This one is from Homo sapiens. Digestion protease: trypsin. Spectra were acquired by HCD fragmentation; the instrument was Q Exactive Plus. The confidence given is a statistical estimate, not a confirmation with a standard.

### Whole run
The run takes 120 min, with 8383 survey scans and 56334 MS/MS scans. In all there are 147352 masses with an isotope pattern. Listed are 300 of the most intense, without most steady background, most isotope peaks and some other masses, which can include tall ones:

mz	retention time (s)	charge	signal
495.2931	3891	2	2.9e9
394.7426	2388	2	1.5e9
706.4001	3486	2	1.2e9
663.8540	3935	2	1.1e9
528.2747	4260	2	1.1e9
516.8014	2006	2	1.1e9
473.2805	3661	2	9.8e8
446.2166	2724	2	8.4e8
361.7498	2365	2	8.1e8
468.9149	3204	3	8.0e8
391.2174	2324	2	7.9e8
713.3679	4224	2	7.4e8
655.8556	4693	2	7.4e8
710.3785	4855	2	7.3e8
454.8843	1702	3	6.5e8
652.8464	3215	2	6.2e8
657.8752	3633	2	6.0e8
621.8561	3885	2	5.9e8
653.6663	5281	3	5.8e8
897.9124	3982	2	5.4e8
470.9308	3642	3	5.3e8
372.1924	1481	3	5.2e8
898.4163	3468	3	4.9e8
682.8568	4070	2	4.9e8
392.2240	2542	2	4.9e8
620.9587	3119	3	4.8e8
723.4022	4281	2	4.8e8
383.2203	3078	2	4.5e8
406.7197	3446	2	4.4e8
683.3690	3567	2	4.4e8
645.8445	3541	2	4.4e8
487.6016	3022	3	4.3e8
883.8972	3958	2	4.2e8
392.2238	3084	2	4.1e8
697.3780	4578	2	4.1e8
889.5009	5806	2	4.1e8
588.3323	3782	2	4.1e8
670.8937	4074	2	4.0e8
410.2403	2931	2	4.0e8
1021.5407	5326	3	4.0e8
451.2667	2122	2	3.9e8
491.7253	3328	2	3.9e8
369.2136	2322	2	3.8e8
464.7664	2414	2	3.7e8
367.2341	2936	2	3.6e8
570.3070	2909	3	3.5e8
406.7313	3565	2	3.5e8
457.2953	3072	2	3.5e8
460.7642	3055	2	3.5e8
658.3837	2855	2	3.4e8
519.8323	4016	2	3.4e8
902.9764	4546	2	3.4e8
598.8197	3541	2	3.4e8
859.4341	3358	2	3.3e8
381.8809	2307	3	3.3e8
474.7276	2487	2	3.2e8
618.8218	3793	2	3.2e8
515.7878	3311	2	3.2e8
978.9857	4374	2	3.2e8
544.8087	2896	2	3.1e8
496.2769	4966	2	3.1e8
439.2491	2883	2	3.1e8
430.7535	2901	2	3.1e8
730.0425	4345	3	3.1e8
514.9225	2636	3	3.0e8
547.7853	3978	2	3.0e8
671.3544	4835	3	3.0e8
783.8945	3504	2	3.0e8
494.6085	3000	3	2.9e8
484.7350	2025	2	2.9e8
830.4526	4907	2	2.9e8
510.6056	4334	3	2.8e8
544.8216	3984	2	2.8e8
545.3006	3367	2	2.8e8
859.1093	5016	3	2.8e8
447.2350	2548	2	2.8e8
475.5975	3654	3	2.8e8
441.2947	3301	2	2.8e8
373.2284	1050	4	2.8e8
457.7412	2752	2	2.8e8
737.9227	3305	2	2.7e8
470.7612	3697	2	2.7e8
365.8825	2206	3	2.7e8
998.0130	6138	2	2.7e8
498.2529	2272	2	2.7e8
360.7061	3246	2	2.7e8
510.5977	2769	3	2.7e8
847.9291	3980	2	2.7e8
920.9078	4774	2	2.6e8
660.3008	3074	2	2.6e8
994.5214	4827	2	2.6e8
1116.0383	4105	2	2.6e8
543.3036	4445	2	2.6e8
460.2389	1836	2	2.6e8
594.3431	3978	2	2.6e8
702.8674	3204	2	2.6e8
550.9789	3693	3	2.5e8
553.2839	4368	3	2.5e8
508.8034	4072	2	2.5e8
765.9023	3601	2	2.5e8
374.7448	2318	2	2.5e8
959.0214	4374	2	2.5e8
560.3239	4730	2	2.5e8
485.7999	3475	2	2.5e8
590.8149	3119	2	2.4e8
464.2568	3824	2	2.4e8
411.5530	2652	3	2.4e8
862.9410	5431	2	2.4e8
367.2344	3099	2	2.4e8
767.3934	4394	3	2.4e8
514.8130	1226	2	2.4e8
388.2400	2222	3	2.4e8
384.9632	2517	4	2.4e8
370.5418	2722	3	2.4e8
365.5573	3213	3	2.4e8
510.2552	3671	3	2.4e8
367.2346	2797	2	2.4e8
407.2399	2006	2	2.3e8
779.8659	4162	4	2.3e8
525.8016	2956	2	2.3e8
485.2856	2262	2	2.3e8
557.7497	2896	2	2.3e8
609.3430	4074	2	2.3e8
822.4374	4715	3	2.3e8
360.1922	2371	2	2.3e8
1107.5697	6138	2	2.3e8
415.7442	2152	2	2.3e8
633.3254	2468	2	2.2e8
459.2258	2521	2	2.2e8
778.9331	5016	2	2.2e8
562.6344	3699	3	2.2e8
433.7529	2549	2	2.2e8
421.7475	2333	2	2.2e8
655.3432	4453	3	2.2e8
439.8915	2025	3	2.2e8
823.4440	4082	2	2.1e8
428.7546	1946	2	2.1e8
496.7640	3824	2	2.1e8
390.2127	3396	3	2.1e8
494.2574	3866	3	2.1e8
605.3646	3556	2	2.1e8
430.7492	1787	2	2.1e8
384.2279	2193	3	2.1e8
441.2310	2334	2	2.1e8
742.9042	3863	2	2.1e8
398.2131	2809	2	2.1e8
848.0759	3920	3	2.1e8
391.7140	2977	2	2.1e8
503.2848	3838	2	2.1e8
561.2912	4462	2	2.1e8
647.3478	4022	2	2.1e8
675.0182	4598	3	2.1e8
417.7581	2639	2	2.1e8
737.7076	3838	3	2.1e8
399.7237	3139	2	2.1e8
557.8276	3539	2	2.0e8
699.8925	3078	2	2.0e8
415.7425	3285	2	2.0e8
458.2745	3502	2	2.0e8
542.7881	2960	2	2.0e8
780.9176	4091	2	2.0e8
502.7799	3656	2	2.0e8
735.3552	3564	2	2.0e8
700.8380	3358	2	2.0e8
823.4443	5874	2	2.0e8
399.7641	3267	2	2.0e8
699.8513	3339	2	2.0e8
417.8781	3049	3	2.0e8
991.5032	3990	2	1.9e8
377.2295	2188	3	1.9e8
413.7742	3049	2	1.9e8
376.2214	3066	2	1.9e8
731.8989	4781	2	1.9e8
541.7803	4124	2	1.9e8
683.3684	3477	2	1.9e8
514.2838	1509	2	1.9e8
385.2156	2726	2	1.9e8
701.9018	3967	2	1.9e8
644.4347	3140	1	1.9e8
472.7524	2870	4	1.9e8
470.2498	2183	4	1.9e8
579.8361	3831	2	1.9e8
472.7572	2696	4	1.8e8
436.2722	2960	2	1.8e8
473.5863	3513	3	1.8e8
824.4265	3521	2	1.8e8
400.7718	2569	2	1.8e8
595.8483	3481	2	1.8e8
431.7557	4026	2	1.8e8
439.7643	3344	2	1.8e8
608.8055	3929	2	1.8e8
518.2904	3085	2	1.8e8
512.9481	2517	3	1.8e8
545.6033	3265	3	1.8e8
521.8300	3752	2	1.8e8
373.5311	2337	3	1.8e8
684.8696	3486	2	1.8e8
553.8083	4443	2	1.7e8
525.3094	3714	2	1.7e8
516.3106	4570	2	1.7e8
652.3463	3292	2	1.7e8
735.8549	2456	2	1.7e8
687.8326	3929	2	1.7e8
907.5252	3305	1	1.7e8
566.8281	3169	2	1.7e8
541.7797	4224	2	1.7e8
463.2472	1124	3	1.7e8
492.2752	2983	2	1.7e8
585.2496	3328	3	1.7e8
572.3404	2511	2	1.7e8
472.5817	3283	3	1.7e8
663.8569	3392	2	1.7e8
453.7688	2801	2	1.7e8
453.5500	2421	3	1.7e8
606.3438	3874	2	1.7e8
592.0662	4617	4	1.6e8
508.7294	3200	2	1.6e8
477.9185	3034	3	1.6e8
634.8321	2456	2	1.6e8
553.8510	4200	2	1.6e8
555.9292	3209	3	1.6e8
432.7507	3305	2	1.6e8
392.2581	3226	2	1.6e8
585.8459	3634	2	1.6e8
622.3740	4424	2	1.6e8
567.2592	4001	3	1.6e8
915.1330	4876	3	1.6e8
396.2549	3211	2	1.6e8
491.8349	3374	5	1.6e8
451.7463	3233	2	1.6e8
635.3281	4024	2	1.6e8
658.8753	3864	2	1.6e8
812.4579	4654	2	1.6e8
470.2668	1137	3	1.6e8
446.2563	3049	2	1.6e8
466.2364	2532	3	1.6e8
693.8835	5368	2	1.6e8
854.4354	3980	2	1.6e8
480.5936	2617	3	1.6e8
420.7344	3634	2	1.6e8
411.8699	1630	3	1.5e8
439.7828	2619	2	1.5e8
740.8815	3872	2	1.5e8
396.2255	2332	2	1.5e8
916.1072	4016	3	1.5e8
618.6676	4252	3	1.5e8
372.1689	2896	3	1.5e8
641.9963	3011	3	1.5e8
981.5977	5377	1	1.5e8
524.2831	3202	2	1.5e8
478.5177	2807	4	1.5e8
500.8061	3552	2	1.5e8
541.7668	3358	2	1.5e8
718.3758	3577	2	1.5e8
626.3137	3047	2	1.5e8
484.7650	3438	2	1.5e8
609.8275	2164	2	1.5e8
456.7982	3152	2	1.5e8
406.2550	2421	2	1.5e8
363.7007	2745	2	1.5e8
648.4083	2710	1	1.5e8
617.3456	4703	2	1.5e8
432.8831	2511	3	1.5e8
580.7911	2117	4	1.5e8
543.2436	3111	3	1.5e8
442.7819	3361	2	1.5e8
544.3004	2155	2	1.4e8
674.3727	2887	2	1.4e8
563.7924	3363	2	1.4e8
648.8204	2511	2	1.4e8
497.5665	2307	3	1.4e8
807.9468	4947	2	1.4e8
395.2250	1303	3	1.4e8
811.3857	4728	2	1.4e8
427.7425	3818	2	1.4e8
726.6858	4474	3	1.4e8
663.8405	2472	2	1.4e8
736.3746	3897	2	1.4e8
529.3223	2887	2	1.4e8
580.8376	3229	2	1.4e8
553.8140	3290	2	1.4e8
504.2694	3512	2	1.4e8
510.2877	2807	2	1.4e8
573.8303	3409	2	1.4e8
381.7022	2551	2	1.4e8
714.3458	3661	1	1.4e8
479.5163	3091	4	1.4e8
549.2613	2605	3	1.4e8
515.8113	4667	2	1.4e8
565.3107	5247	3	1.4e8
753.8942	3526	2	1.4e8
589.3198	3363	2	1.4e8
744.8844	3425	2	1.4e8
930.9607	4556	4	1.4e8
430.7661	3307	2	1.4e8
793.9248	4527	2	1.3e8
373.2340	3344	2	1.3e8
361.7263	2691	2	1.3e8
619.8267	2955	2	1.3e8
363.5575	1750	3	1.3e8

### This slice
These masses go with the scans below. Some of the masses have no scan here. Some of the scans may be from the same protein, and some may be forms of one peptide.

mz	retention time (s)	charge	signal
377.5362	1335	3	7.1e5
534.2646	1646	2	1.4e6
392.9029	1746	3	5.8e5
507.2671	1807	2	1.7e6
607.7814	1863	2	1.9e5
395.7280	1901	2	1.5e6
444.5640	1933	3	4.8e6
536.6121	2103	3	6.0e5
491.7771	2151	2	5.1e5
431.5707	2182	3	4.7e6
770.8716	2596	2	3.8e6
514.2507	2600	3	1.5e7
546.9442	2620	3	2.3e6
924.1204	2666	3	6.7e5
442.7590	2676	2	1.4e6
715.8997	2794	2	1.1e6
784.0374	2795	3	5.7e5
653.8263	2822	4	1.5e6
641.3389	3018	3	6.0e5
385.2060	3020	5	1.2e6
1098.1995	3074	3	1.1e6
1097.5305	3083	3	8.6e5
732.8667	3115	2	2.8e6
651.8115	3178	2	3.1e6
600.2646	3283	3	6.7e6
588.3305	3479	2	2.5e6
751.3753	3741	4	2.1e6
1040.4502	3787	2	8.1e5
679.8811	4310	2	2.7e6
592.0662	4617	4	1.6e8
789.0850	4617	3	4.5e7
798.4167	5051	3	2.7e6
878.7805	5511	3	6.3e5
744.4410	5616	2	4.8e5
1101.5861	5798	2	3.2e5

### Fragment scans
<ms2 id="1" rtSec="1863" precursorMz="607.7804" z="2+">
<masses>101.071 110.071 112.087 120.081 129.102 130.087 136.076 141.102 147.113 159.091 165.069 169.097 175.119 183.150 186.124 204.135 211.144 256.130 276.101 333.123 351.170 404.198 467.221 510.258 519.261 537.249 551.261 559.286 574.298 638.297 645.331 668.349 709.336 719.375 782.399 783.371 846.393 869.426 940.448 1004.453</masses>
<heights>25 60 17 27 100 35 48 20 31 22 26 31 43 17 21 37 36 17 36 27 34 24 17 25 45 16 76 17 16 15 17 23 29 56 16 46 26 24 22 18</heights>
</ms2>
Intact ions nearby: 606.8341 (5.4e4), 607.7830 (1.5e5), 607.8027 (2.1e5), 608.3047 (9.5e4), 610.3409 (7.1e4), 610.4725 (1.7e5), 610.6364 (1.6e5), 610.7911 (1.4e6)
Matches:
* M(ox)QGVPYTAGM(ox)K | 0.98
Annotated peaks:
mz,ion
147.113,y1
351.170,y3
783.371,y7
276.101,b2
333.123,b3
129.102,y1-H2O
130.087,y1-NH3
404.198,y4-H2O
719.375,y7-CH4SO
1004.453,b10-CH4SO
101.071,imm. Q
136.076,imm. Y
Likely interfering peptide: LPASHATWM(ox)GK, 2+, precursor 607.80. Ions: y2 204.135, b2 211.144, y4 537.249, y5 638.297, y6 709.336, y7 846.393

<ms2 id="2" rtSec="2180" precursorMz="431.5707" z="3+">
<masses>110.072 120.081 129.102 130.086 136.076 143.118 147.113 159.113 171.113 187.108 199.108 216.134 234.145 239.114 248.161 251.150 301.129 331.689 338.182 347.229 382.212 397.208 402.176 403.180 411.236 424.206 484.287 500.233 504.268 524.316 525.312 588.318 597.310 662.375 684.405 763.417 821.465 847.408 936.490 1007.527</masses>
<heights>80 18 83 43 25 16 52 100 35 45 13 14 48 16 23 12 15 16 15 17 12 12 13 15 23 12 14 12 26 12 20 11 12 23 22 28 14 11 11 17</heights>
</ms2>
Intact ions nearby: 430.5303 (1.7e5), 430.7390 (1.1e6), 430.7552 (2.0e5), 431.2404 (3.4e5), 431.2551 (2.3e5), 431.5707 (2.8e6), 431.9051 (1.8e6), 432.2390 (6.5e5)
Matches:
* VSVADHSLHLSK | 0.99
Annotated peaks:
mz,ion
147.113,y1
234.145,y2
347.229,y3
484.287,y4
684.405,y6
821.465,y7
411.236,y7^2
936.490,y8
1007.527,y9
504.268,y9^2
187.108,b2
129.102,y1-H2O
130.086,y1-NH3
216.134,y2-H2O
588.318,y11-H2O^2
159.113,a2
143.118,internal VA-CO
171.113,internal VA
251.150,internal LH
338.182,internal HSL
110.072,imm. H

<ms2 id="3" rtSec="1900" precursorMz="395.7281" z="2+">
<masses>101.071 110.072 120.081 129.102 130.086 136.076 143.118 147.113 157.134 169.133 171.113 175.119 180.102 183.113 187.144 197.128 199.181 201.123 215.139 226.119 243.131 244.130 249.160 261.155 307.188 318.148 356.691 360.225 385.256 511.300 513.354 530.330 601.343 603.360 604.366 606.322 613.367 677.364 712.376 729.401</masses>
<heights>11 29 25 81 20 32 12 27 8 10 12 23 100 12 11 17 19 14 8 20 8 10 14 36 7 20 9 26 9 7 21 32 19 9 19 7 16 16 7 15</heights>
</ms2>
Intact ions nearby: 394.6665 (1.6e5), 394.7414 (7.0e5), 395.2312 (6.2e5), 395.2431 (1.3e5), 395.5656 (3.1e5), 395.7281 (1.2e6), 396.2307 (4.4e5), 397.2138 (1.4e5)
Matches:
* LM(ox)GIVNK | 0.99
Annotated peaks:
mz,ion
147.113,y1
261.155,y2
360.225,y3
530.330,y5
677.364,y6
318.148,b3
129.102,y1-H2O
130.086,y1-NH3
244.130,y2-NH3
613.367,y6-CH4SO
197.128,b2-CH4SO

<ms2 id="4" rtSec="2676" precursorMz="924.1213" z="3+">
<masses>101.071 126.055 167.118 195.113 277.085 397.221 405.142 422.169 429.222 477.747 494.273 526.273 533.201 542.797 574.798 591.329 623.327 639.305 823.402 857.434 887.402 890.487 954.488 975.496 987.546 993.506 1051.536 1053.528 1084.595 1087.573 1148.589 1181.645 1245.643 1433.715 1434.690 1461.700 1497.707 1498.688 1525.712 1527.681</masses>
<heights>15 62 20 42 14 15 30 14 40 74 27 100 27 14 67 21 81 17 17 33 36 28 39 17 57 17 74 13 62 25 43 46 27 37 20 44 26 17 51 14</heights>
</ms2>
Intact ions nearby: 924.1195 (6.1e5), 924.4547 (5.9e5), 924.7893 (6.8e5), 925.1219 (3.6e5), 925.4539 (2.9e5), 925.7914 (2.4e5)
Matches:
* M(ox)EQQPTRPPQTSQPPPPPPPM(ox)PFR | 0.90
Annotated peaks:
mz,ion
857.434,y7
429.222,y7^2
954.488,y8
477.747,y8^2
1051.536,y9
526.273,y9^2
1148.589,y10
574.798,y10^2
1245.643,y11
623.327,y11^2
277.085,b2
405.142,b3
533.201,b4
887.402,b7
1525.712,b13
397.221,y7-CH4SO^2
890.487,y8-CH4SO
987.546,y9-CH4SO
494.273,y9-CH4SO^2
1084.595,y10-CH4SO
542.797,y10-CH4SO^2
1181.645,y11-CH4SO
591.329,y11-CH4SO^2
823.402,b7-CH4SO
1461.700,b13-CH4SO
1497.707,a13
167.118,internal PP-CO
195.113,internal PP
639.305,internal PPQTSQ
101.071,imm. Q

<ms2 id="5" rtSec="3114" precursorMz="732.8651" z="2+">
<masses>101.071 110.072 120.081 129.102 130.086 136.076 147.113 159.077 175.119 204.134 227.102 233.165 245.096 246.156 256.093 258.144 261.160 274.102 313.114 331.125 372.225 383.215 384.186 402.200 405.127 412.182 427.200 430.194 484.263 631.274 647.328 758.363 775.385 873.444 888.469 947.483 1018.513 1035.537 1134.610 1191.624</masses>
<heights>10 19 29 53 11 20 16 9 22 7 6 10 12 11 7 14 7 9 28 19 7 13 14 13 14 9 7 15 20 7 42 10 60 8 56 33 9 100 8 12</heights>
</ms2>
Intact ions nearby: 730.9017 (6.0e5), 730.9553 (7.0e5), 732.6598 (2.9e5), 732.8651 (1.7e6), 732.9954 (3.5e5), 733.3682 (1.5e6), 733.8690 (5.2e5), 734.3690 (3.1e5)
Matches:
* GDTGVFLQYTHAR | 0.99
Annotated peaks:
mz,ion
175.119,y1
246.156,y2
383.215,y3
484.263,y4
647.328,y5
775.385,y6
888.469,y7
1035.537,y8
1134.610,y9
1191.624,y10
274.102,b3
331.125,b4
430.194,b5
758.363,y6-NH3
1018.513,y8-NH3
256.093,b3-H2O
313.114,b4-H2O
412.182,b5-H2O
402.200,a5
159.077,internal TG
233.165,internal FL-CO
258.144,internal TGV
261.160,internal FL
101.071,imm. Q
110.072,imm. H
120.081,imm. F
136.076,imm. Y

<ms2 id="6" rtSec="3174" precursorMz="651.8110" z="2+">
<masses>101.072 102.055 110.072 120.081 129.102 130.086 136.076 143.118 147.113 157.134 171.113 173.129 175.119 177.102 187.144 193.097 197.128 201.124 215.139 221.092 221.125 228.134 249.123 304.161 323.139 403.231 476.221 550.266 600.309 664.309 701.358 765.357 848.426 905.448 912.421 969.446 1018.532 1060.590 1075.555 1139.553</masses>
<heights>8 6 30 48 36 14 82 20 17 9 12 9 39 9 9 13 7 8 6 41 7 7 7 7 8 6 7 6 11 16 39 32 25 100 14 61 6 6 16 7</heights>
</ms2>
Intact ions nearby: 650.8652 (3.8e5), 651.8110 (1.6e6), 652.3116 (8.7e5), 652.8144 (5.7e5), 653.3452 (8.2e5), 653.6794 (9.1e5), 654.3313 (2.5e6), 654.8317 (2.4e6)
Matches:
* YGIGFTNM(ox)VER | 0.99
Annotated peaks:
mz,ion
175.119,y1
304.161,y2
403.231,y3
550.266,y4
664.309,y5
765.357,y6
912.421,y7
969.446,y8
1139.553,y10
221.092,b2
600.309,y5-CH4SO
701.358,y6-CH4SO
848.426,y7-CH4SO
905.448,y8-CH4SO
476.221,y8-H2O^2
1018.532,y9-CH4SO
1075.555,y10-CH4SO
193.097,a2
143.118,internal GI-CO
171.113,internal GI
228.134,internal GIG
249.123,internal FT
102.055,imm. E
120.081,imm. F
136.076,imm. Y

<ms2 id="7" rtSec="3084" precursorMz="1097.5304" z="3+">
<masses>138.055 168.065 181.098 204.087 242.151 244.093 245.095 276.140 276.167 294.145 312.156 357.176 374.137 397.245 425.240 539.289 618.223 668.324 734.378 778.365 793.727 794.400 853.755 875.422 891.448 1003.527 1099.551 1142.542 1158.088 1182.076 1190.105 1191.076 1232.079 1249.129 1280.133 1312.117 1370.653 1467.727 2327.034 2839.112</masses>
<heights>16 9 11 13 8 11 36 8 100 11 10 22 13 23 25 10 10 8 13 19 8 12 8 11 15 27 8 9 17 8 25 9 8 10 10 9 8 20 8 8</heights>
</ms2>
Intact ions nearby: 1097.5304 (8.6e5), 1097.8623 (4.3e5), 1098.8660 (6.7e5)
Matches:
* (pyro)-QTVIQDPM(ox)PM(ox)EPQGQKPLASAHLTSAAGDTR | 0.90
Annotated peaks:
mz,ion
276.167,y2
778.365,y8
891.448,y9
1099.551,y11
1467.727,y15
734.378,y15^2
1003.527,y20^2
1190.105,y23^2
1312.117,y25^2
312.156,b3
425.240,b4
668.324,b6
1158.088,y23-CH4SO^2
1280.133,y25-CH4SO^2
294.145,b3-H2O
397.245,a4
242.151,internal IQ
244.093,internal QD
245.095,internal PM(ox)
357.176,internal IQD
374.137,internal PM(ox)E
539.289,internal PQGQK
618.223,internal PM(ox)PM(ox)E

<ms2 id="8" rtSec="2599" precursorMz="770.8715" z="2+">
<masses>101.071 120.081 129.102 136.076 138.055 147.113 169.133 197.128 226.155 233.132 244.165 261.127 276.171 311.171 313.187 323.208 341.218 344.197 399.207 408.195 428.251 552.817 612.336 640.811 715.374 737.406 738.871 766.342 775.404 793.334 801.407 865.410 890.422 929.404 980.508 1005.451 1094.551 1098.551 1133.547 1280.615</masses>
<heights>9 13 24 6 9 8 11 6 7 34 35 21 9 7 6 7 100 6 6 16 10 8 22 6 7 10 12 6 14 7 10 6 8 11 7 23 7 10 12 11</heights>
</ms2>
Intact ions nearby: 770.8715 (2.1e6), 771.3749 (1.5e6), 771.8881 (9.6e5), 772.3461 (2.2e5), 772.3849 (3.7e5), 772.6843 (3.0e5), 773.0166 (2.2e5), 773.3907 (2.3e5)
Matches:
* M(ox)LFKDDYPSSPPK | 0.99
Annotated peaks:
mz,ion
147.113,y1
244.165,y2
341.218,y3
428.251,y4
612.336,y6
775.404,y7
890.422,y8
1005.451,y9
1133.547,y10
1280.615,y11
640.811,y11^2
261.127,b2
408.195,b3
766.342,b6
929.404,b7
129.102,y1-H2O
226.155,y2-H2O
323.208,y3-H2O
197.128,b2-CH4SO
344.197,b3-CH4SO
865.410,b7-CH4SO
233.132,a2
738.871,parent-CH4SO^2
276.171,internal FK
120.081,imm. F
136.076,imm. Y

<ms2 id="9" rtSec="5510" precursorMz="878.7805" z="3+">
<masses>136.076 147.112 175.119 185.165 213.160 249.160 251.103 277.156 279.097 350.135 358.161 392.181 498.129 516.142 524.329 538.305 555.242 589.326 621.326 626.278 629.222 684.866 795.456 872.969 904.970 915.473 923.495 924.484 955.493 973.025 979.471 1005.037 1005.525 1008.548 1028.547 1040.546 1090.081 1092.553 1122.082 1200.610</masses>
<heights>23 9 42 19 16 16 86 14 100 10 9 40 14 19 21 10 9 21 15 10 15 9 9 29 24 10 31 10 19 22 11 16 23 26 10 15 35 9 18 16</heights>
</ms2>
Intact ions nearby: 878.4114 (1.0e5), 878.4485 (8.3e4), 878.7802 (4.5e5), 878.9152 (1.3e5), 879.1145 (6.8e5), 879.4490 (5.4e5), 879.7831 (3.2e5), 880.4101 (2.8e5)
Matches:
* DYIYAVTPLLEDALM(ox)DRDLVHR | 0.90
Annotated peaks:
mz,ion
175.119,y1
524.329,y4
795.456,y6
621.326,y10^2
904.970,y15^2
955.493,y16^2
1005.037,y17^2
1040.546,y18^2
1122.082,y19^2
279.097,b2
392.181,b3
555.242,b4
626.278,b5
589.326,y10-CH4SO^2
872.969,y15-CH4SO^2
923.495,y16-CH4SO^2
973.025,y17-CH4SO^2
1008.548,y18-CH4SO^2
1090.081,y19-CH4SO^2
251.103,a2
185.165,internal LV-CO
213.160,internal LV
249.160,internal YI-CO
277.156,internal YI
358.161,internal LED
136.076,imm. Y

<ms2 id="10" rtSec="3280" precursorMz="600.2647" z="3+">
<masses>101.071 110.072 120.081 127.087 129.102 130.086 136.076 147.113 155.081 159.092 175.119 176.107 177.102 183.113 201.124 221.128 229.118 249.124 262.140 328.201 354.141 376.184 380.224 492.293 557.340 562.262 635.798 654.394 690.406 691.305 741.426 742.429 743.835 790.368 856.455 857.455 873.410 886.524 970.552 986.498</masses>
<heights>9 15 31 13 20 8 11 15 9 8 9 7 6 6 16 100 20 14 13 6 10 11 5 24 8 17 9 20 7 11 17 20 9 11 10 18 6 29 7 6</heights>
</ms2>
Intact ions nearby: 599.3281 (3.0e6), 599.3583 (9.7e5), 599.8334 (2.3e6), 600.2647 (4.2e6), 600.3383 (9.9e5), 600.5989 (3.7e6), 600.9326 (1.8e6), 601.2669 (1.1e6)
Matches:
* TFTDHM(ox)LM(ox)VEWNDK | 0.99
Annotated peaks:
mz,ion
147.113,y1
262.140,y2
376.184,y3
562.262,y4
691.305,y5
790.368,y6
249.124,b2
129.102,y1-H2O
130.086,y1-NH3
873.410,y7-CH4SO
986.498,y8-CH4SO
221.128,a2
201.124,internal VE-CO
229.118,internal VE
354.141,internal TDH
110.072,imm. H
120.081,imm. F
159.092,imm. W

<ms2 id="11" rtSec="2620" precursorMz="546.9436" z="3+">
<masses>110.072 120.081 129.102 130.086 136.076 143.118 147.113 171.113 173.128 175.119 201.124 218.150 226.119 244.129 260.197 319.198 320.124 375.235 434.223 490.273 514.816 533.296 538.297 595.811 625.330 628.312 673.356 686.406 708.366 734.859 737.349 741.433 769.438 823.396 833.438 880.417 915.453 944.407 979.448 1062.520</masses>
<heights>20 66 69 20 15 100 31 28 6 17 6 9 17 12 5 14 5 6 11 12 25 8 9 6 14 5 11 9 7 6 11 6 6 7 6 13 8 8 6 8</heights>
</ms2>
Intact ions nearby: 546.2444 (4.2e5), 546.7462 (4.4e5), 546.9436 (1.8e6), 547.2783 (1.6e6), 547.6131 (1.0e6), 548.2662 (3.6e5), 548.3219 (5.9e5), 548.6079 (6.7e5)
Matches:
* GLVDKFNQGM(ox)VDTAK | 0.99
Annotated peaks:
mz,ion
147.113,y1
218.150,y2
319.198,y3
434.223,y4
533.296,y5
737.349,y7
979.448,y9
734.859,y13^2
171.113,b2
129.102,y1-H2O
130.086,y1-NH3
201.124,y2-NH3
673.356,y7-CH4SO
915.453,y9-CH4SO
1062.520,y10-CH4SO
143.118,a2
244.129,internal DK
120.081,imm. F

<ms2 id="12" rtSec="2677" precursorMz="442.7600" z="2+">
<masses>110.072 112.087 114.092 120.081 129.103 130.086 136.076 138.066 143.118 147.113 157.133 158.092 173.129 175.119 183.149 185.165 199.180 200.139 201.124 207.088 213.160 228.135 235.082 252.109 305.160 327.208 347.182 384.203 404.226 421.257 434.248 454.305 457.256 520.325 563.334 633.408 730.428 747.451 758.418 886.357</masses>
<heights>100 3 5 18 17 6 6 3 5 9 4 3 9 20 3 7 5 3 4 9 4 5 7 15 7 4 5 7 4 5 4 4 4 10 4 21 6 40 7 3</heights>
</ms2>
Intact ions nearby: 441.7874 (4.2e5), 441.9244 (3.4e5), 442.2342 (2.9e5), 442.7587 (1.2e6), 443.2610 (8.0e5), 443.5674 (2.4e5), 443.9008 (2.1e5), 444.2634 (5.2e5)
Matches:
* HNLVVFR | 0.99
Annotated peaks:
mz,ion
175.119,y1
421.257,y3
520.325,y4
633.408,y5
747.451,y6
252.109,b2
563.334,b5
158.092,y1-NH3
305.160,y2-NH3
404.226,y3-NH3
730.428,y6-NH3
235.082,b2-NH3
347.182,b3-H2O
434.248,parent-NH3^2
185.165,internal LV-CO
200.139,internal NL-CO
213.160,internal LV
228.135,internal NL
110.072,imm. H
112.087,imm. R-NH3
120.081,imm. F

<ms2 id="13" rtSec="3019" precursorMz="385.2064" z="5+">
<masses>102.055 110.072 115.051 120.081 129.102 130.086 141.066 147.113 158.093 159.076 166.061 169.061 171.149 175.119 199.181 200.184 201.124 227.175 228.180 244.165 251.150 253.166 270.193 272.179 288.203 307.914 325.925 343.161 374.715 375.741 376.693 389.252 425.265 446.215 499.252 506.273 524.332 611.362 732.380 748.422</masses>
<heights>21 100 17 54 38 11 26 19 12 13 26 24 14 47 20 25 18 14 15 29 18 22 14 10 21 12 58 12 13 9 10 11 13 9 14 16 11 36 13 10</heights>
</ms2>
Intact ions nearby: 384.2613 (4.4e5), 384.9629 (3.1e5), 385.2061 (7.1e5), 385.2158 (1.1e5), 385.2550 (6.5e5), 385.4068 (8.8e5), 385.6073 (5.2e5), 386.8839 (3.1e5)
Matches:
* EGGGEGGPHLAVLHSVLHR | 0.90
Annotated peaks:
mz,ion
175.119,y1
425.265,y3
524.332,y4
611.362,y5
748.422,y6
374.715,y6^2
158.093,y1-NH3
169.061,b2-H2O
102.055,a1
159.076,a2
110.072,imm. H

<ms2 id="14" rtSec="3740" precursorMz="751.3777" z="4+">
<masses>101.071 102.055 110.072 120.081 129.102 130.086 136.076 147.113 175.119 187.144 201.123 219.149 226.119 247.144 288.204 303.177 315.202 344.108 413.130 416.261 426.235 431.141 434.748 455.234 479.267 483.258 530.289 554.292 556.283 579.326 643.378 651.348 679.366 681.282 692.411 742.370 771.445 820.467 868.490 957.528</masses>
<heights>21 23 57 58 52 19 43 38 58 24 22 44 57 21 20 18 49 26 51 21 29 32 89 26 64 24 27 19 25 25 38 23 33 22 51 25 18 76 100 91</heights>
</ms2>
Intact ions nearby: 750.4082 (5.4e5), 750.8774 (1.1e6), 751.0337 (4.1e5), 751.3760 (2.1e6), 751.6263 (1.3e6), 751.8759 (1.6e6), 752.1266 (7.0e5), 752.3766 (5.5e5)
Matches: unidentified

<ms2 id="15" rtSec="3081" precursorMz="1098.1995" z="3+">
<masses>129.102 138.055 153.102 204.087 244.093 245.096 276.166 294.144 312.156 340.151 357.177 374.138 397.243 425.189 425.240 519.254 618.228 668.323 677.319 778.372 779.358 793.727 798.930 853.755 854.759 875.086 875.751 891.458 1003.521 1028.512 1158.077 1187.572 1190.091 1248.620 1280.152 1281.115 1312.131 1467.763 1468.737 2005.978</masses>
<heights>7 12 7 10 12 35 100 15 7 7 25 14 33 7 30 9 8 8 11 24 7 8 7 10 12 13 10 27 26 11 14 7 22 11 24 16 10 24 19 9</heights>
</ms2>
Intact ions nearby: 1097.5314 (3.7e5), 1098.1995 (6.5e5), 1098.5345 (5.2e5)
Matches:
* Q(deam)TVIQDPMPM(ox)EPQGQKPLASAHLTSAAGDTR | 0.45
* QTVIQ(deam)DPMPM(ox)EPQGQKPLASAHLTSAAGDTR | 0.25
* QTVIQDPMPM(ox)EPQGQKPLASAHLTSAAGDTR at M+1 | 0.15
Annotated peaks, assuming the first:
mz,ion
276.166,y2
519.254,y5
677.319,y7
778.372,y8
891.458,y9
1028.512,y10
1467.763,y15
1003.521,y20^2
1190.091,y23^2
312.156,b3-H2O
425.240,b4-H2O
668.323,b6-H2O
244.093,internal QD
245.096,internal PM(ox)
357.177,internal IQD
374.138,internal PM(ox)E

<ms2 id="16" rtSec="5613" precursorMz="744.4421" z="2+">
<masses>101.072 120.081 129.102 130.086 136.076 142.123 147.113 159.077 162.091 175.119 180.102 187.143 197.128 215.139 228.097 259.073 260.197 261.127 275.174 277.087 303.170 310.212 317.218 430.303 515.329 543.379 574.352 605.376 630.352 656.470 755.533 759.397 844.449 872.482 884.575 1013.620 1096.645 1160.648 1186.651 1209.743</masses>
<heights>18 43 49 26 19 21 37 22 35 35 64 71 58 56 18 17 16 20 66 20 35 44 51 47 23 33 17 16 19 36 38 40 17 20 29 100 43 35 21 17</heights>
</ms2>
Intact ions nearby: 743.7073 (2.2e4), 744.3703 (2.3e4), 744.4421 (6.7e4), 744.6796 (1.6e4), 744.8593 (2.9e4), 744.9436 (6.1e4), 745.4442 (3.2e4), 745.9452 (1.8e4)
Matches:
* LTLM(ox)EEVLLLGLK | 0.99
Annotated peaks:
mz,ion
147.113,y1
260.197,y2
317.218,y3
430.303,y4
543.379,y5
656.470,y6
755.533,y7
884.575,y8
1013.620,y9
1160.648,y10
215.139,b2
129.102,y1-H2O
130.086,y1-NH3
1209.743,y11-CH4SO
197.128,b2-H2O
310.212,b3-H2O
187.143,a2
259.073,internal M(ox)E-H2O
261.127,internal LM(ox)
277.087,internal M(ox)E

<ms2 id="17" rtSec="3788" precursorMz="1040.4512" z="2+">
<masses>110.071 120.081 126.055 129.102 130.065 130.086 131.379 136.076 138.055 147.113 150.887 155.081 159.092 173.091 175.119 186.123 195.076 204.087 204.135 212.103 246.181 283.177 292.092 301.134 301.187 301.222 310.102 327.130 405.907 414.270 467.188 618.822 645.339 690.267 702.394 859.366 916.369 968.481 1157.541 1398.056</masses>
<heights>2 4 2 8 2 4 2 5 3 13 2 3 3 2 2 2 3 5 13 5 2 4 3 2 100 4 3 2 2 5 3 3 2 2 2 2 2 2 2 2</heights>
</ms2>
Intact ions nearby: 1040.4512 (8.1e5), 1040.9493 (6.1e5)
Matches:
* NPDGTM(ox)NLM(ox)NWEC(cam)AIPGK | 0.90
Annotated peaks:
mz,ion
147.113,y1
204.135,y2
301.187,y3
414.270,y4
645.339,y6
212.103,b2
327.130,b3
859.366,b8
129.102,y1-H2O
130.086,y1-NH3
186.123,y2-H2O
283.177,y3-H2O
1157.541,y10-CH4SO
195.076,b2-NH3
310.102,b3-NH3
467.188,b5-H2O
155.081,internal PG
159.092,imm. W

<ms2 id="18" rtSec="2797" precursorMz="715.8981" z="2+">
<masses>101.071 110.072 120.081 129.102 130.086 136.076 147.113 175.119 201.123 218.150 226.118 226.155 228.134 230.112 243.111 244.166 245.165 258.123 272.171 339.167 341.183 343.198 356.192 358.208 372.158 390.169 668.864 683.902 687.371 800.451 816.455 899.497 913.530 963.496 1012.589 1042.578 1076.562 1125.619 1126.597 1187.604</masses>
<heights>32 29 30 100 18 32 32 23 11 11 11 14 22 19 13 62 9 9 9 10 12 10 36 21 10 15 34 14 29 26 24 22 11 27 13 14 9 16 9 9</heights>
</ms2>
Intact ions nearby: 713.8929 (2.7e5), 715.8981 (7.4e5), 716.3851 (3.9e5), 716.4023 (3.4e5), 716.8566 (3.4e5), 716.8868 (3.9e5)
Matches:
* KLM(ox)EIITVENPK | 0.99
Annotated peaks:
mz,ion
147.113,y1
244.166,y2
358.208,y3
687.371,y6
800.451,y7
913.530,y8
1042.578,y9
129.102,y1-H2O
130.086,y1-NH3
226.155,y2-H2O
341.183,y3-NH3
1125.619,y10-CH4SO
683.902,parent-CH4SO^2
372.158,internal LM(ox)E-H2O
390.169,internal LM(ox)E

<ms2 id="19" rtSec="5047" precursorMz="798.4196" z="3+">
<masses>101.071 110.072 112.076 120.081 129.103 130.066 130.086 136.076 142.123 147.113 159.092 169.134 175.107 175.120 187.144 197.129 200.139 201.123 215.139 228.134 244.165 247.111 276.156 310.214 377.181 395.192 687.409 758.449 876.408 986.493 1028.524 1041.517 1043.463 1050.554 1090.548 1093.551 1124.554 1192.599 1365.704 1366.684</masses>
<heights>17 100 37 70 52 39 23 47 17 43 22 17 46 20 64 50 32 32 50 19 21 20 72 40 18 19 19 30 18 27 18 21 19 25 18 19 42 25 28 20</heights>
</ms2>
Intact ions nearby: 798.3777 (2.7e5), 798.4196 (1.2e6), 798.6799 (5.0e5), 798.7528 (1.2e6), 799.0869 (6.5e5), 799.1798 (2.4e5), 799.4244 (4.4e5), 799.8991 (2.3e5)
Matches:
* LTLYDIAHTPGVAADLSHIET(fo)K | 0.40
Annotated peaks:
mz,ion
147.113,y1
276.156,y2
1041.517,y9
1365.704,y13
215.139,b2
129.103,y1-H2O
130.086,y1-NH3
197.129,b2-H2O
310.214,b3-H2O
187.144,a2
201.123,internal LS
228.134,internal GVA
110.072,imm. H
136.076,imm. Y

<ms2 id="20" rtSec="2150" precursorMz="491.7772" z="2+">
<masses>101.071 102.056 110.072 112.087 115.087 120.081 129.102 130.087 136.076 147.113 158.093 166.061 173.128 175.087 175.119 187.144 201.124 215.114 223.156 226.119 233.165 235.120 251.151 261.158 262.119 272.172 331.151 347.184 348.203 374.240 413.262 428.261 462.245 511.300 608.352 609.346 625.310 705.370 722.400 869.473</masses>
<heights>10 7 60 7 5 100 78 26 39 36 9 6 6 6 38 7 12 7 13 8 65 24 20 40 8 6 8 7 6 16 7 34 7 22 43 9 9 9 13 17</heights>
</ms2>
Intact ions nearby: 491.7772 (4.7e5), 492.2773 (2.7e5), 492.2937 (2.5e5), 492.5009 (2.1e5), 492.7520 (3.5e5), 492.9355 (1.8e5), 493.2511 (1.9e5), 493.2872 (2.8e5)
Matches:
* IFNPHLNK | 0.99
Annotated peaks:
mz,ion
147.113,y1
374.240,y3
511.300,y4
608.352,y5
261.158,b2
722.400,b6
129.102,y1-H2O
130.087,y1-NH3
705.370,b6-NH3
233.165,a2
223.156,internal HL-CO
235.120,internal PH
251.151,internal HL
262.119,internal FN
348.203,internal PHL
462.245,internal NPHL
110.072,imm. H
120.081,imm. F

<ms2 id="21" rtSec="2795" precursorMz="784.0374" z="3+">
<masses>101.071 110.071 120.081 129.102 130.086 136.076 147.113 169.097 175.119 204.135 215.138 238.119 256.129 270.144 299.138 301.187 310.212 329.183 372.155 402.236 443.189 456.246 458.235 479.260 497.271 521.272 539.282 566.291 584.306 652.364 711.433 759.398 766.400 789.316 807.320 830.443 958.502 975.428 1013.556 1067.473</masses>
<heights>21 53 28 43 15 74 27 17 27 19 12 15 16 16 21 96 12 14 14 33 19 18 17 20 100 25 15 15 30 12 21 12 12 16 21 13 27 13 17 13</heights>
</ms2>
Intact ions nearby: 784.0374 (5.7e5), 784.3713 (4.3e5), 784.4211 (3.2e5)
Matches:
* SRW(diox)DETPASQM(ox)GGSTPVLTPGK | 0.35
Annotated peaks:
mz,ion
147.113,y1
204.135,y2
301.187,y3
402.236,y4
711.433,y7
1013.556,y11
807.320,b6
975.428,b8
129.102,y1-H2O
130.086,y1-NH3
789.316,b6-H2O
238.119,internal PAS-H2O
256.129,internal PAS
270.144,internal TPA
310.212,internal PVL
101.071,imm. Q

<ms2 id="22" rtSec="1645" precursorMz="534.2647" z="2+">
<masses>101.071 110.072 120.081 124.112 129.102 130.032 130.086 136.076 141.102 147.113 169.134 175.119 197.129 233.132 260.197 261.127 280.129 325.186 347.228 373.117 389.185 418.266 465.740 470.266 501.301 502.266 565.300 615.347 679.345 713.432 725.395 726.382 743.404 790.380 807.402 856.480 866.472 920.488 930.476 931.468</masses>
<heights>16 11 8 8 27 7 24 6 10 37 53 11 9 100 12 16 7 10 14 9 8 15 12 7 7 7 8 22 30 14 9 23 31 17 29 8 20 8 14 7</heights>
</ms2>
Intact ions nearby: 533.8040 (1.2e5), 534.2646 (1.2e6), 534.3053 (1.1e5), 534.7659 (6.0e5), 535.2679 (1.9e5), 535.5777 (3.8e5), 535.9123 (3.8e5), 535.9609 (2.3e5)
Matches:
* M(ox)LQNM(ox)ASIK | 0.99
Annotated peaks:
mz,ion
147.113,y1
260.197,y2
347.228,y3
418.266,y4
565.300,y5
679.345,y6
807.402,y7
920.488,y8
261.127,b2
389.185,b3
129.102,y1-H2O
130.086,y1-NH3
501.301,y5-CH4SO
615.347,y6-CH4SO
743.404,y7-CH4SO
790.380,y7-NH3
197.129,b2-CH4SO
325.186,b3-CH4SO
233.132,a2
502.266,parent-CH4SO^2
101.071,imm. Q

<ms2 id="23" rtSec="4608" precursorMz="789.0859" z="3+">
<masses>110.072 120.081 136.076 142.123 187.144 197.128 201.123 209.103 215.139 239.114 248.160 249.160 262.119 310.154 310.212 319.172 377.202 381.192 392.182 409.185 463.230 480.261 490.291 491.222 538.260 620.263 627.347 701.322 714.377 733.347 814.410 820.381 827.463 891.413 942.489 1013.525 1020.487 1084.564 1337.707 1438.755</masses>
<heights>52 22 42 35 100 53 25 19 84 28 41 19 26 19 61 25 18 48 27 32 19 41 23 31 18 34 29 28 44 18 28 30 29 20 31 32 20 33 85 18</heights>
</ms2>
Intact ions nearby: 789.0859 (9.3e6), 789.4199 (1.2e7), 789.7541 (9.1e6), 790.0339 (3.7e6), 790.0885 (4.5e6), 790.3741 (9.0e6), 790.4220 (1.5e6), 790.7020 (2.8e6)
Matches:
* LTLYDIAHTPGVAADLSHIETK | 0.99
Annotated peaks:
mz,ion
248.160,y2
377.202,y3
490.291,y4
627.347,y5
714.377,y6
827.463,y7
942.489,y8
1013.525,y9
1084.564,y10
1337.707,y13
1438.755,y14
215.139,b2
197.128,b2-H2O
310.212,b3-H2O
187.144,a2
201.123,internal LS
209.103,internal AH
239.114,internal HT
310.154,internal AHT
392.182,internal LYD
110.072,imm. H
136.076,imm. Y

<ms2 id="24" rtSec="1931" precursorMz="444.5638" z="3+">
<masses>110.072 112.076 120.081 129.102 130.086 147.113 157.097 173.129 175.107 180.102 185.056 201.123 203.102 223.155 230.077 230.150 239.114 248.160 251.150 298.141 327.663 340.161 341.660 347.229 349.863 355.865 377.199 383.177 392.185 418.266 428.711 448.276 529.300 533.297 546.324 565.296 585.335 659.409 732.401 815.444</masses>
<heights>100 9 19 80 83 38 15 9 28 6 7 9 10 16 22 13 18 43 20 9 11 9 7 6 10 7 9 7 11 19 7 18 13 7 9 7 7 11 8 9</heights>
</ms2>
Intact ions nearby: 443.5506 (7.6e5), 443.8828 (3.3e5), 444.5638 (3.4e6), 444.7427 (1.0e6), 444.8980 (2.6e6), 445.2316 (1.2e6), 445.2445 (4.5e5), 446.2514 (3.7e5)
Matches:
* TTHLM(ox)FHTVTK | 0.99
Annotated peaks:
mz,ion
147.113,y1
248.160,y2
347.229,y3
448.276,y4
585.335,y5
732.401,y6
565.296,y9^2
377.199,y9^3
203.102,b2
340.161,b3
129.102,y1-H2O
130.086,y1-NH3
230.150,y2-H2O
815.444,y7-CH4SO
533.297,y9-CH4SO^2
175.107,a2
173.129,internal TV-CO
201.123,internal TV
223.155,internal HL-CO
239.114,internal TH
251.150,internal HL
110.072,imm. H
120.081,imm. F

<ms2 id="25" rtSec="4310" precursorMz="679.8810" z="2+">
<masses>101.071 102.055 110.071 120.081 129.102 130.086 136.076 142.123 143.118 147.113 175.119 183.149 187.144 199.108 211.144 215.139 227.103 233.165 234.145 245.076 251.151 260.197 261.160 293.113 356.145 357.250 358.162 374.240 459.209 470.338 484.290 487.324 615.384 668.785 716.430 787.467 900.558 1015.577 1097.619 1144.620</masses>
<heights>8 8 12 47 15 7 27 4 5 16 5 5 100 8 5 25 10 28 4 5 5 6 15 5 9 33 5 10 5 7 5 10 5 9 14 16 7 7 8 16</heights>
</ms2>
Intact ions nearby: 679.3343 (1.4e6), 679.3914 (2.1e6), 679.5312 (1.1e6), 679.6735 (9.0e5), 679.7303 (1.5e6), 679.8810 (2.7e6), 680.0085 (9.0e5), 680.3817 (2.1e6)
Matches:
* TIEDLATQLNLK | 0.99
Annotated peaks:
mz,ion
147.113,y1
260.197,y2
374.240,y3
487.324,y4
615.384,y5
716.430,y6
787.467,y7
900.558,y8
1015.577,y9
1144.620,y10
215.139,b2
459.209,b4
129.102,y1-H2O
130.086,y1-NH3
187.144,a2
245.076,internal ED
358.162,internal IED
101.071,imm. Q
102.055,imm. E

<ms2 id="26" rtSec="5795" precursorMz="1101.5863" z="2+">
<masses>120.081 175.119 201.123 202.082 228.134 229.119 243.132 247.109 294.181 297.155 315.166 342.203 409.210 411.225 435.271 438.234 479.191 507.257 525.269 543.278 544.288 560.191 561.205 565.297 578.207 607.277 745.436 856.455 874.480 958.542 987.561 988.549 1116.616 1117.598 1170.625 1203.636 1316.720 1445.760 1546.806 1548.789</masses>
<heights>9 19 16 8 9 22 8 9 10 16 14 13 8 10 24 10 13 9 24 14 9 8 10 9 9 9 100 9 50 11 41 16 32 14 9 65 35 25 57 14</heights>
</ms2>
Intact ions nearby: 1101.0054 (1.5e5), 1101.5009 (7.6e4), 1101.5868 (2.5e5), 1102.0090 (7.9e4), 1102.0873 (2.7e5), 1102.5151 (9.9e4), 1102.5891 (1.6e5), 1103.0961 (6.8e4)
Matches:
* EVLNSITELSEIEPNVFLR | 0.99
Annotated peaks:
mz,ion
175.119,y1
435.271,y3
745.436,y6
874.480,y7
987.561,y8
1203.636,y10
1316.720,y11
1445.760,y12
1546.806,y13
229.119,b2
342.203,b3
543.278,b5
438.234,b4-H2O
525.269,b5-H2O
201.123,a2
202.082,internal NS
228.134,internal LN
243.132,internal EL
297.155,internal LNS-H2O
315.166,internal LNS
120.081,imm. F

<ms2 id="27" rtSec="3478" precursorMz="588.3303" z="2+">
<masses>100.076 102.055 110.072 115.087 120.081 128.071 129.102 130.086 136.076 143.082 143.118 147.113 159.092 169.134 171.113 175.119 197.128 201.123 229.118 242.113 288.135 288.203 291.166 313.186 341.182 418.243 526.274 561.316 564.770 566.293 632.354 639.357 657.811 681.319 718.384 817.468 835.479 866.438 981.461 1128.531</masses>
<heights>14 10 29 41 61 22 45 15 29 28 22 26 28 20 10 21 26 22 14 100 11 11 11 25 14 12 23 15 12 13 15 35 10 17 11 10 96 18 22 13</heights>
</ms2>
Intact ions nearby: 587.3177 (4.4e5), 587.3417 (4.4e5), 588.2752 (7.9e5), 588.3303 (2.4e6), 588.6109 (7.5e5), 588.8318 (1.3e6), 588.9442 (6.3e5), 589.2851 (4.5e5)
Matches:
* (fo)-VNVPVIGGHAGK | 0.85
Annotated peaks:
mz,ion
147.113,y1
526.274,y6
639.357,y7
835.479,y9
418.243,y9^2
128.071,b1
242.113,b2
341.182,b3
129.102,y1-H2O
130.086,y1-NH3
100.076,a1
313.186,a3
143.118,internal IG-CO
169.134,internal VP-CO
171.113,internal IG
197.128,internal VP
561.316,internal PVIGGH
110.072,imm. H

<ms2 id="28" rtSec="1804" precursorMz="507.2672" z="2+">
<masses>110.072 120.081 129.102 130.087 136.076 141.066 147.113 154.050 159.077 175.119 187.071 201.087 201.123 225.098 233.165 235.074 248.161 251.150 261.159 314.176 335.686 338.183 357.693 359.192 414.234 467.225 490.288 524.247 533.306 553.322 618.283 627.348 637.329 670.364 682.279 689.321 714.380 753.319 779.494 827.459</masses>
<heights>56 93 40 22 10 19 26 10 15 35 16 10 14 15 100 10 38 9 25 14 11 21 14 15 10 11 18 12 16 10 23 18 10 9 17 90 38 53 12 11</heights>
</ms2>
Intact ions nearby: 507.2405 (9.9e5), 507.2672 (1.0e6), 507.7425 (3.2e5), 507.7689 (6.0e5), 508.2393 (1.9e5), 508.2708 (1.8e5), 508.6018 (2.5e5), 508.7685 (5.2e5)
Against scan 23, this peptide measures about 1351.72 Da lighter. The peaks in common include scan 23's y2, y4, y5, y6 and y7.
Matches:
* ADLSHIETK | 0.99
Annotated peaks:
mz,ion
147.113,y1
248.161,y2
490.288,y4
627.348,y5
314.176,y5^2
714.380,y6
357.693,y6^2
827.459,y7
414.234,y7^2
187.071,b2
524.247,b5
637.329,b6
129.102,y1-H2O
130.087,y1-NH3
359.192,y3-H2O
159.077,a2
338.183,internal LSH
467.225,internal SHIE
110.072,imm. H

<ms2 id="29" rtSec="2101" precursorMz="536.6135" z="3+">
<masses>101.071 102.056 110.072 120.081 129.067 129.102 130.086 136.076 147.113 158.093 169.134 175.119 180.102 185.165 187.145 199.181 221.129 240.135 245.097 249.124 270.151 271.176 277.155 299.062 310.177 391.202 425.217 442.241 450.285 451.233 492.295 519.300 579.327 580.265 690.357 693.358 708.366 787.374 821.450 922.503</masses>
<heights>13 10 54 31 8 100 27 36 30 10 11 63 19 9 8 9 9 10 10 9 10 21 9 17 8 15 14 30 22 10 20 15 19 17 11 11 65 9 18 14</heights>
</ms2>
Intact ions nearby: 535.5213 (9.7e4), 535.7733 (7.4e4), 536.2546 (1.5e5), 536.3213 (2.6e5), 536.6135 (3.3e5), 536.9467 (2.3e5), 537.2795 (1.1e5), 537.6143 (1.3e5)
Matches:
* KQNAPM(ox)TLEEFRK | 0.99
Annotated peaks:
mz,ion
147.113,y1
450.285,y3
579.327,y4
708.366,y5
821.450,y6
922.503,y7
442.241,b4
270.151,b5^2
787.374,b7
129.102,y1-H2O
130.086,y1-NH3
690.357,y5-H2O
240.135,b2-NH3
120.081,b2-H2O^2
425.217,b4-NH3
101.071,imm. Q
102.056,imm. E

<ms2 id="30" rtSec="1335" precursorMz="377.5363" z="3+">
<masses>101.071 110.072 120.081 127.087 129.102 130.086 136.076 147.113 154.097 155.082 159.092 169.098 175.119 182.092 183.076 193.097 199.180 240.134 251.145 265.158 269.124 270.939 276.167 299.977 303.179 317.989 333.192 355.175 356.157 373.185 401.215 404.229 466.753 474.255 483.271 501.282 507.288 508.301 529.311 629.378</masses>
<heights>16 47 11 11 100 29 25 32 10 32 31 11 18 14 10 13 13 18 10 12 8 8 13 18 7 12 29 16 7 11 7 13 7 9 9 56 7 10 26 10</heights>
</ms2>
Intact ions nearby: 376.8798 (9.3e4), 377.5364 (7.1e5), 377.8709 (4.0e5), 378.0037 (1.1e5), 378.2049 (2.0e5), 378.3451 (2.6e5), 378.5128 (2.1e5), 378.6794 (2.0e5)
Matches:
* QASSQKPAWK | 0.99
Annotated peaks:
mz,ion
147.113,y1
333.192,y2
404.229,y3
501.282,y4
251.145,y4^2
629.378,y5
129.102,y1-H2O
130.086,y1-NH3
483.271,y4-H2O
182.092,b2-H2O
183.076,b2-NH3
269.124,b3-H2O
356.157,b4-H2O
101.071,a1
355.175,internal PAW
159.092,imm. W

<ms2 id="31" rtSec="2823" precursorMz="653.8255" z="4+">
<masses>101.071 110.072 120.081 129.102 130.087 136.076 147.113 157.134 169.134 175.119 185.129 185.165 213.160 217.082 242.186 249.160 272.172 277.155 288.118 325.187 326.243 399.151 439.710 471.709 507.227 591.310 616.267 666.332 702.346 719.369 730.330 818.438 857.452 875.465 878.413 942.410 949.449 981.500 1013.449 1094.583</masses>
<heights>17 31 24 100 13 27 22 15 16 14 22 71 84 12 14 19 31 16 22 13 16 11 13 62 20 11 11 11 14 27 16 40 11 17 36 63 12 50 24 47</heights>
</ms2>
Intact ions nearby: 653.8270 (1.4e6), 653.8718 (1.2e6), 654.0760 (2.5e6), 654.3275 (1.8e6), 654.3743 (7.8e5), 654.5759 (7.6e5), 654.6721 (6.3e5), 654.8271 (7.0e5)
Matches:
* LKPSASFGSPVQSEALAPDSM(ox)SHPR | 0.90
Annotated peaks:
mz,ion
175.119,y1
272.172,y2
730.330,y6
942.410,y8
471.709,y8^2
1013.449,y9
507.227,y9^2
242.186,b2
249.160,b5^2
875.465,b9
666.332,y6-CH4SO
878.413,y8-CH4SO
439.710,y8-CH4SO^2
949.449,y9-CH4SO
857.452,b9-H2O
288.118,internal SEA
325.187,internal PVQ
101.071,imm. Q
110.072,imm. H
120.081,imm. F
Likely interfering peptide: IVIYVQQTTNK, 2+, precursor 653.87. Ions: y1 147.113, b2 213.160, b3 326.243, y5 591.310, y6 719.369, y7 818.438, y8 981.500, y9 1094.583

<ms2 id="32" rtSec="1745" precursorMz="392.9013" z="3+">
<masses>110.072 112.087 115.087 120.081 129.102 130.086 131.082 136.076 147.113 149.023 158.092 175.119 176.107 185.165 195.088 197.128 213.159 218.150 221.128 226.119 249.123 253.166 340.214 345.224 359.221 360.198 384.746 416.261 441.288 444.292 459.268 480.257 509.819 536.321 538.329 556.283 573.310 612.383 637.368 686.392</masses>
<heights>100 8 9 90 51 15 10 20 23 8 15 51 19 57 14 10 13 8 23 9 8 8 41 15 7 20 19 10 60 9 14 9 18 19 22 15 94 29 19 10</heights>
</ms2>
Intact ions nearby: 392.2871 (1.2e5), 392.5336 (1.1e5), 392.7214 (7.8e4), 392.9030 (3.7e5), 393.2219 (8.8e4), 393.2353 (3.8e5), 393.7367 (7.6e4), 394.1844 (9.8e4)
Matches:
* TGHIRPAVGLR | 0.90
Annotated peaks:
mz,ion
175.119,y1
345.224,y3
444.292,y4
612.383,y6
384.746,y7^2
441.288,y8^2
509.819,y9^2
340.214,y9^3
538.329,y10^2
359.221,y10^3
158.092,y1-NH3
131.082,a2
110.072,imm. H
112.087,imm. R-NH3

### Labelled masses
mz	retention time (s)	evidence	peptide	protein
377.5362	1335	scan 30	QASSQKPAWK	ILKAP
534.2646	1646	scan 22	M(ox)LQNM(ox)ASIK	RARS2
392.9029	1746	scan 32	TGHIRPAVGLR	BLTP3A
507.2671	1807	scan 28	ADLSHIETK	MDH2
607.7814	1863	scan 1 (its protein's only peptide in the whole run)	M(ox)QGVPYTAGM(ox)K	ESRP2 (rests on one peptide)
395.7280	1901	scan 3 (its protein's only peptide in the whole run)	LM(ox)GIVNK	POLR1F (rests on one peptide)
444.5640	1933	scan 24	TTHLM(ox)FHTVTK	ARID2
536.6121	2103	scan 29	KQNAPM(ox)TLEEFRK	GBF1
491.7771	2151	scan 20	IFNPHLNK	VGLL4
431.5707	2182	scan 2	VSVADHSLHLSK	PRDX4
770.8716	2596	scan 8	M(ox)LFKDDYPSSPPK	UBE2I
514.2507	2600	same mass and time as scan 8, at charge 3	M(ox)LFKDDYPSSPPK	UBE2I
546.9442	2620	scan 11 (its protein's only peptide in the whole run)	GLVDKFNQGM(ox)VDTAK	CRELD2 (rests on one peptide)
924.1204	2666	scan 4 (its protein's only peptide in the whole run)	M(ox)EQQPTRPPQTSQPPPPPPPM(ox)PFR	EAF1 (rests on one peptide)
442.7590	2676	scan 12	HNLVVFR	IFT56
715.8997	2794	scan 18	KLM(ox)EIITVENPK	GBF1
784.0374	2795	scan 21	SRW(diox)DETPASQM(ox)GGSTPVLTPGK (only a guess)	SF3B1, if the peptide is right
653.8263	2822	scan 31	LKPSASFGSPVQSEALAPDSM(ox)SHPR	BLTP3A
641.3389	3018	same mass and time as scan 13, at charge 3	EGGGEGGPHLAVLHSVLHR	INTS5
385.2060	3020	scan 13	EGGGEGGPHLAVLHSVLHR	INTS5
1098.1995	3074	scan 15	Q(deam)TVIQDPMPM(ox)EPQGQKPLASAHLTSAAGDTR (uncertain)	GBF1
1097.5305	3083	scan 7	(pyro)-QTVIQDPM(ox)PM(ox)EPQGQKPLASAHLTSAAGDTR	GBF1
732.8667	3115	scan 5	GDTGVFLQYTHAR	RARS2
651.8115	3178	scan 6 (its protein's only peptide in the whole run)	YGIGFTNM(ox)VER	TDG (rests on one peptide)
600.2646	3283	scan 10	TFTDHM(ox)LM(ox)VEWNDK	BCAT2
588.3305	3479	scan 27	(fo)-VNVPVIGGHAGK	MDH2
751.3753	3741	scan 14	unknown	-
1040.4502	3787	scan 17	NPDGTM(ox)NLM(ox)NWEC(cam)AIPGK	UBE2I
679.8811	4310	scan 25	TIEDLATQLNLK	CUX1
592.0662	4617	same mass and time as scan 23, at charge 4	LTLYDIAHTPGVAADLSHIETK	MDH2
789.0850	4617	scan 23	LTLYDIAHTPGVAADLSHIETK	MDH2
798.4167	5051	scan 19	LTLYDIAHTPGVAADLSHIET(fo)K (only a guess)	MDH2, if the peptide is right
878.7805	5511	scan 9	DYIYAVTPLLEDALM(ox)DRDLVHR	SF3B1
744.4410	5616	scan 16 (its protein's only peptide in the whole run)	LTLM(ox)EEVLLLGLK	GOLPH3L (or a close relative) (rests on one peptide)
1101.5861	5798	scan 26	EVLNSITELSEIEPNVFLR	GBF1

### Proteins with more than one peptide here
- Scans 5 and 22: 2 peptides of Probable arginine--tRNA ligase, mitochondrial (RARS2, Q5T160). These scans cover residues 404-412 and 457-469 of its 578 residues.
- Scans 7, 15, 18, 26 and 29: 4 peptides of Golgi-specific brefeldin A-resistance guanine nucleotide exchange factor 1 (GBF1, Q92538). These scans cover residues 48-66, 502-513, 845-857 and 1720-1750 of its 1860 residues.
- Scans 8 and 17: 2 peptides of SUMO-conjugating enzyme UBC9 (UBE2I, P63279). These scans cover residues 31-48 and 62-74 of its 158 residues.
- Scans 23, 27 and 28: 3 peptides of Malate dehydrogenase, mitochondrial (MDH2, P40926). These scans cover residues 53-74 and 192-203 of its 338 residues. Scan 19 may belong here too.
- Scans 31 and 32: 2 peptides of Bridge-like lipid transfer protein family member 3A (BLTP3A, Q6BDS2). These scans cover residues 750-774 and 1251-1261 of its 1440 residues.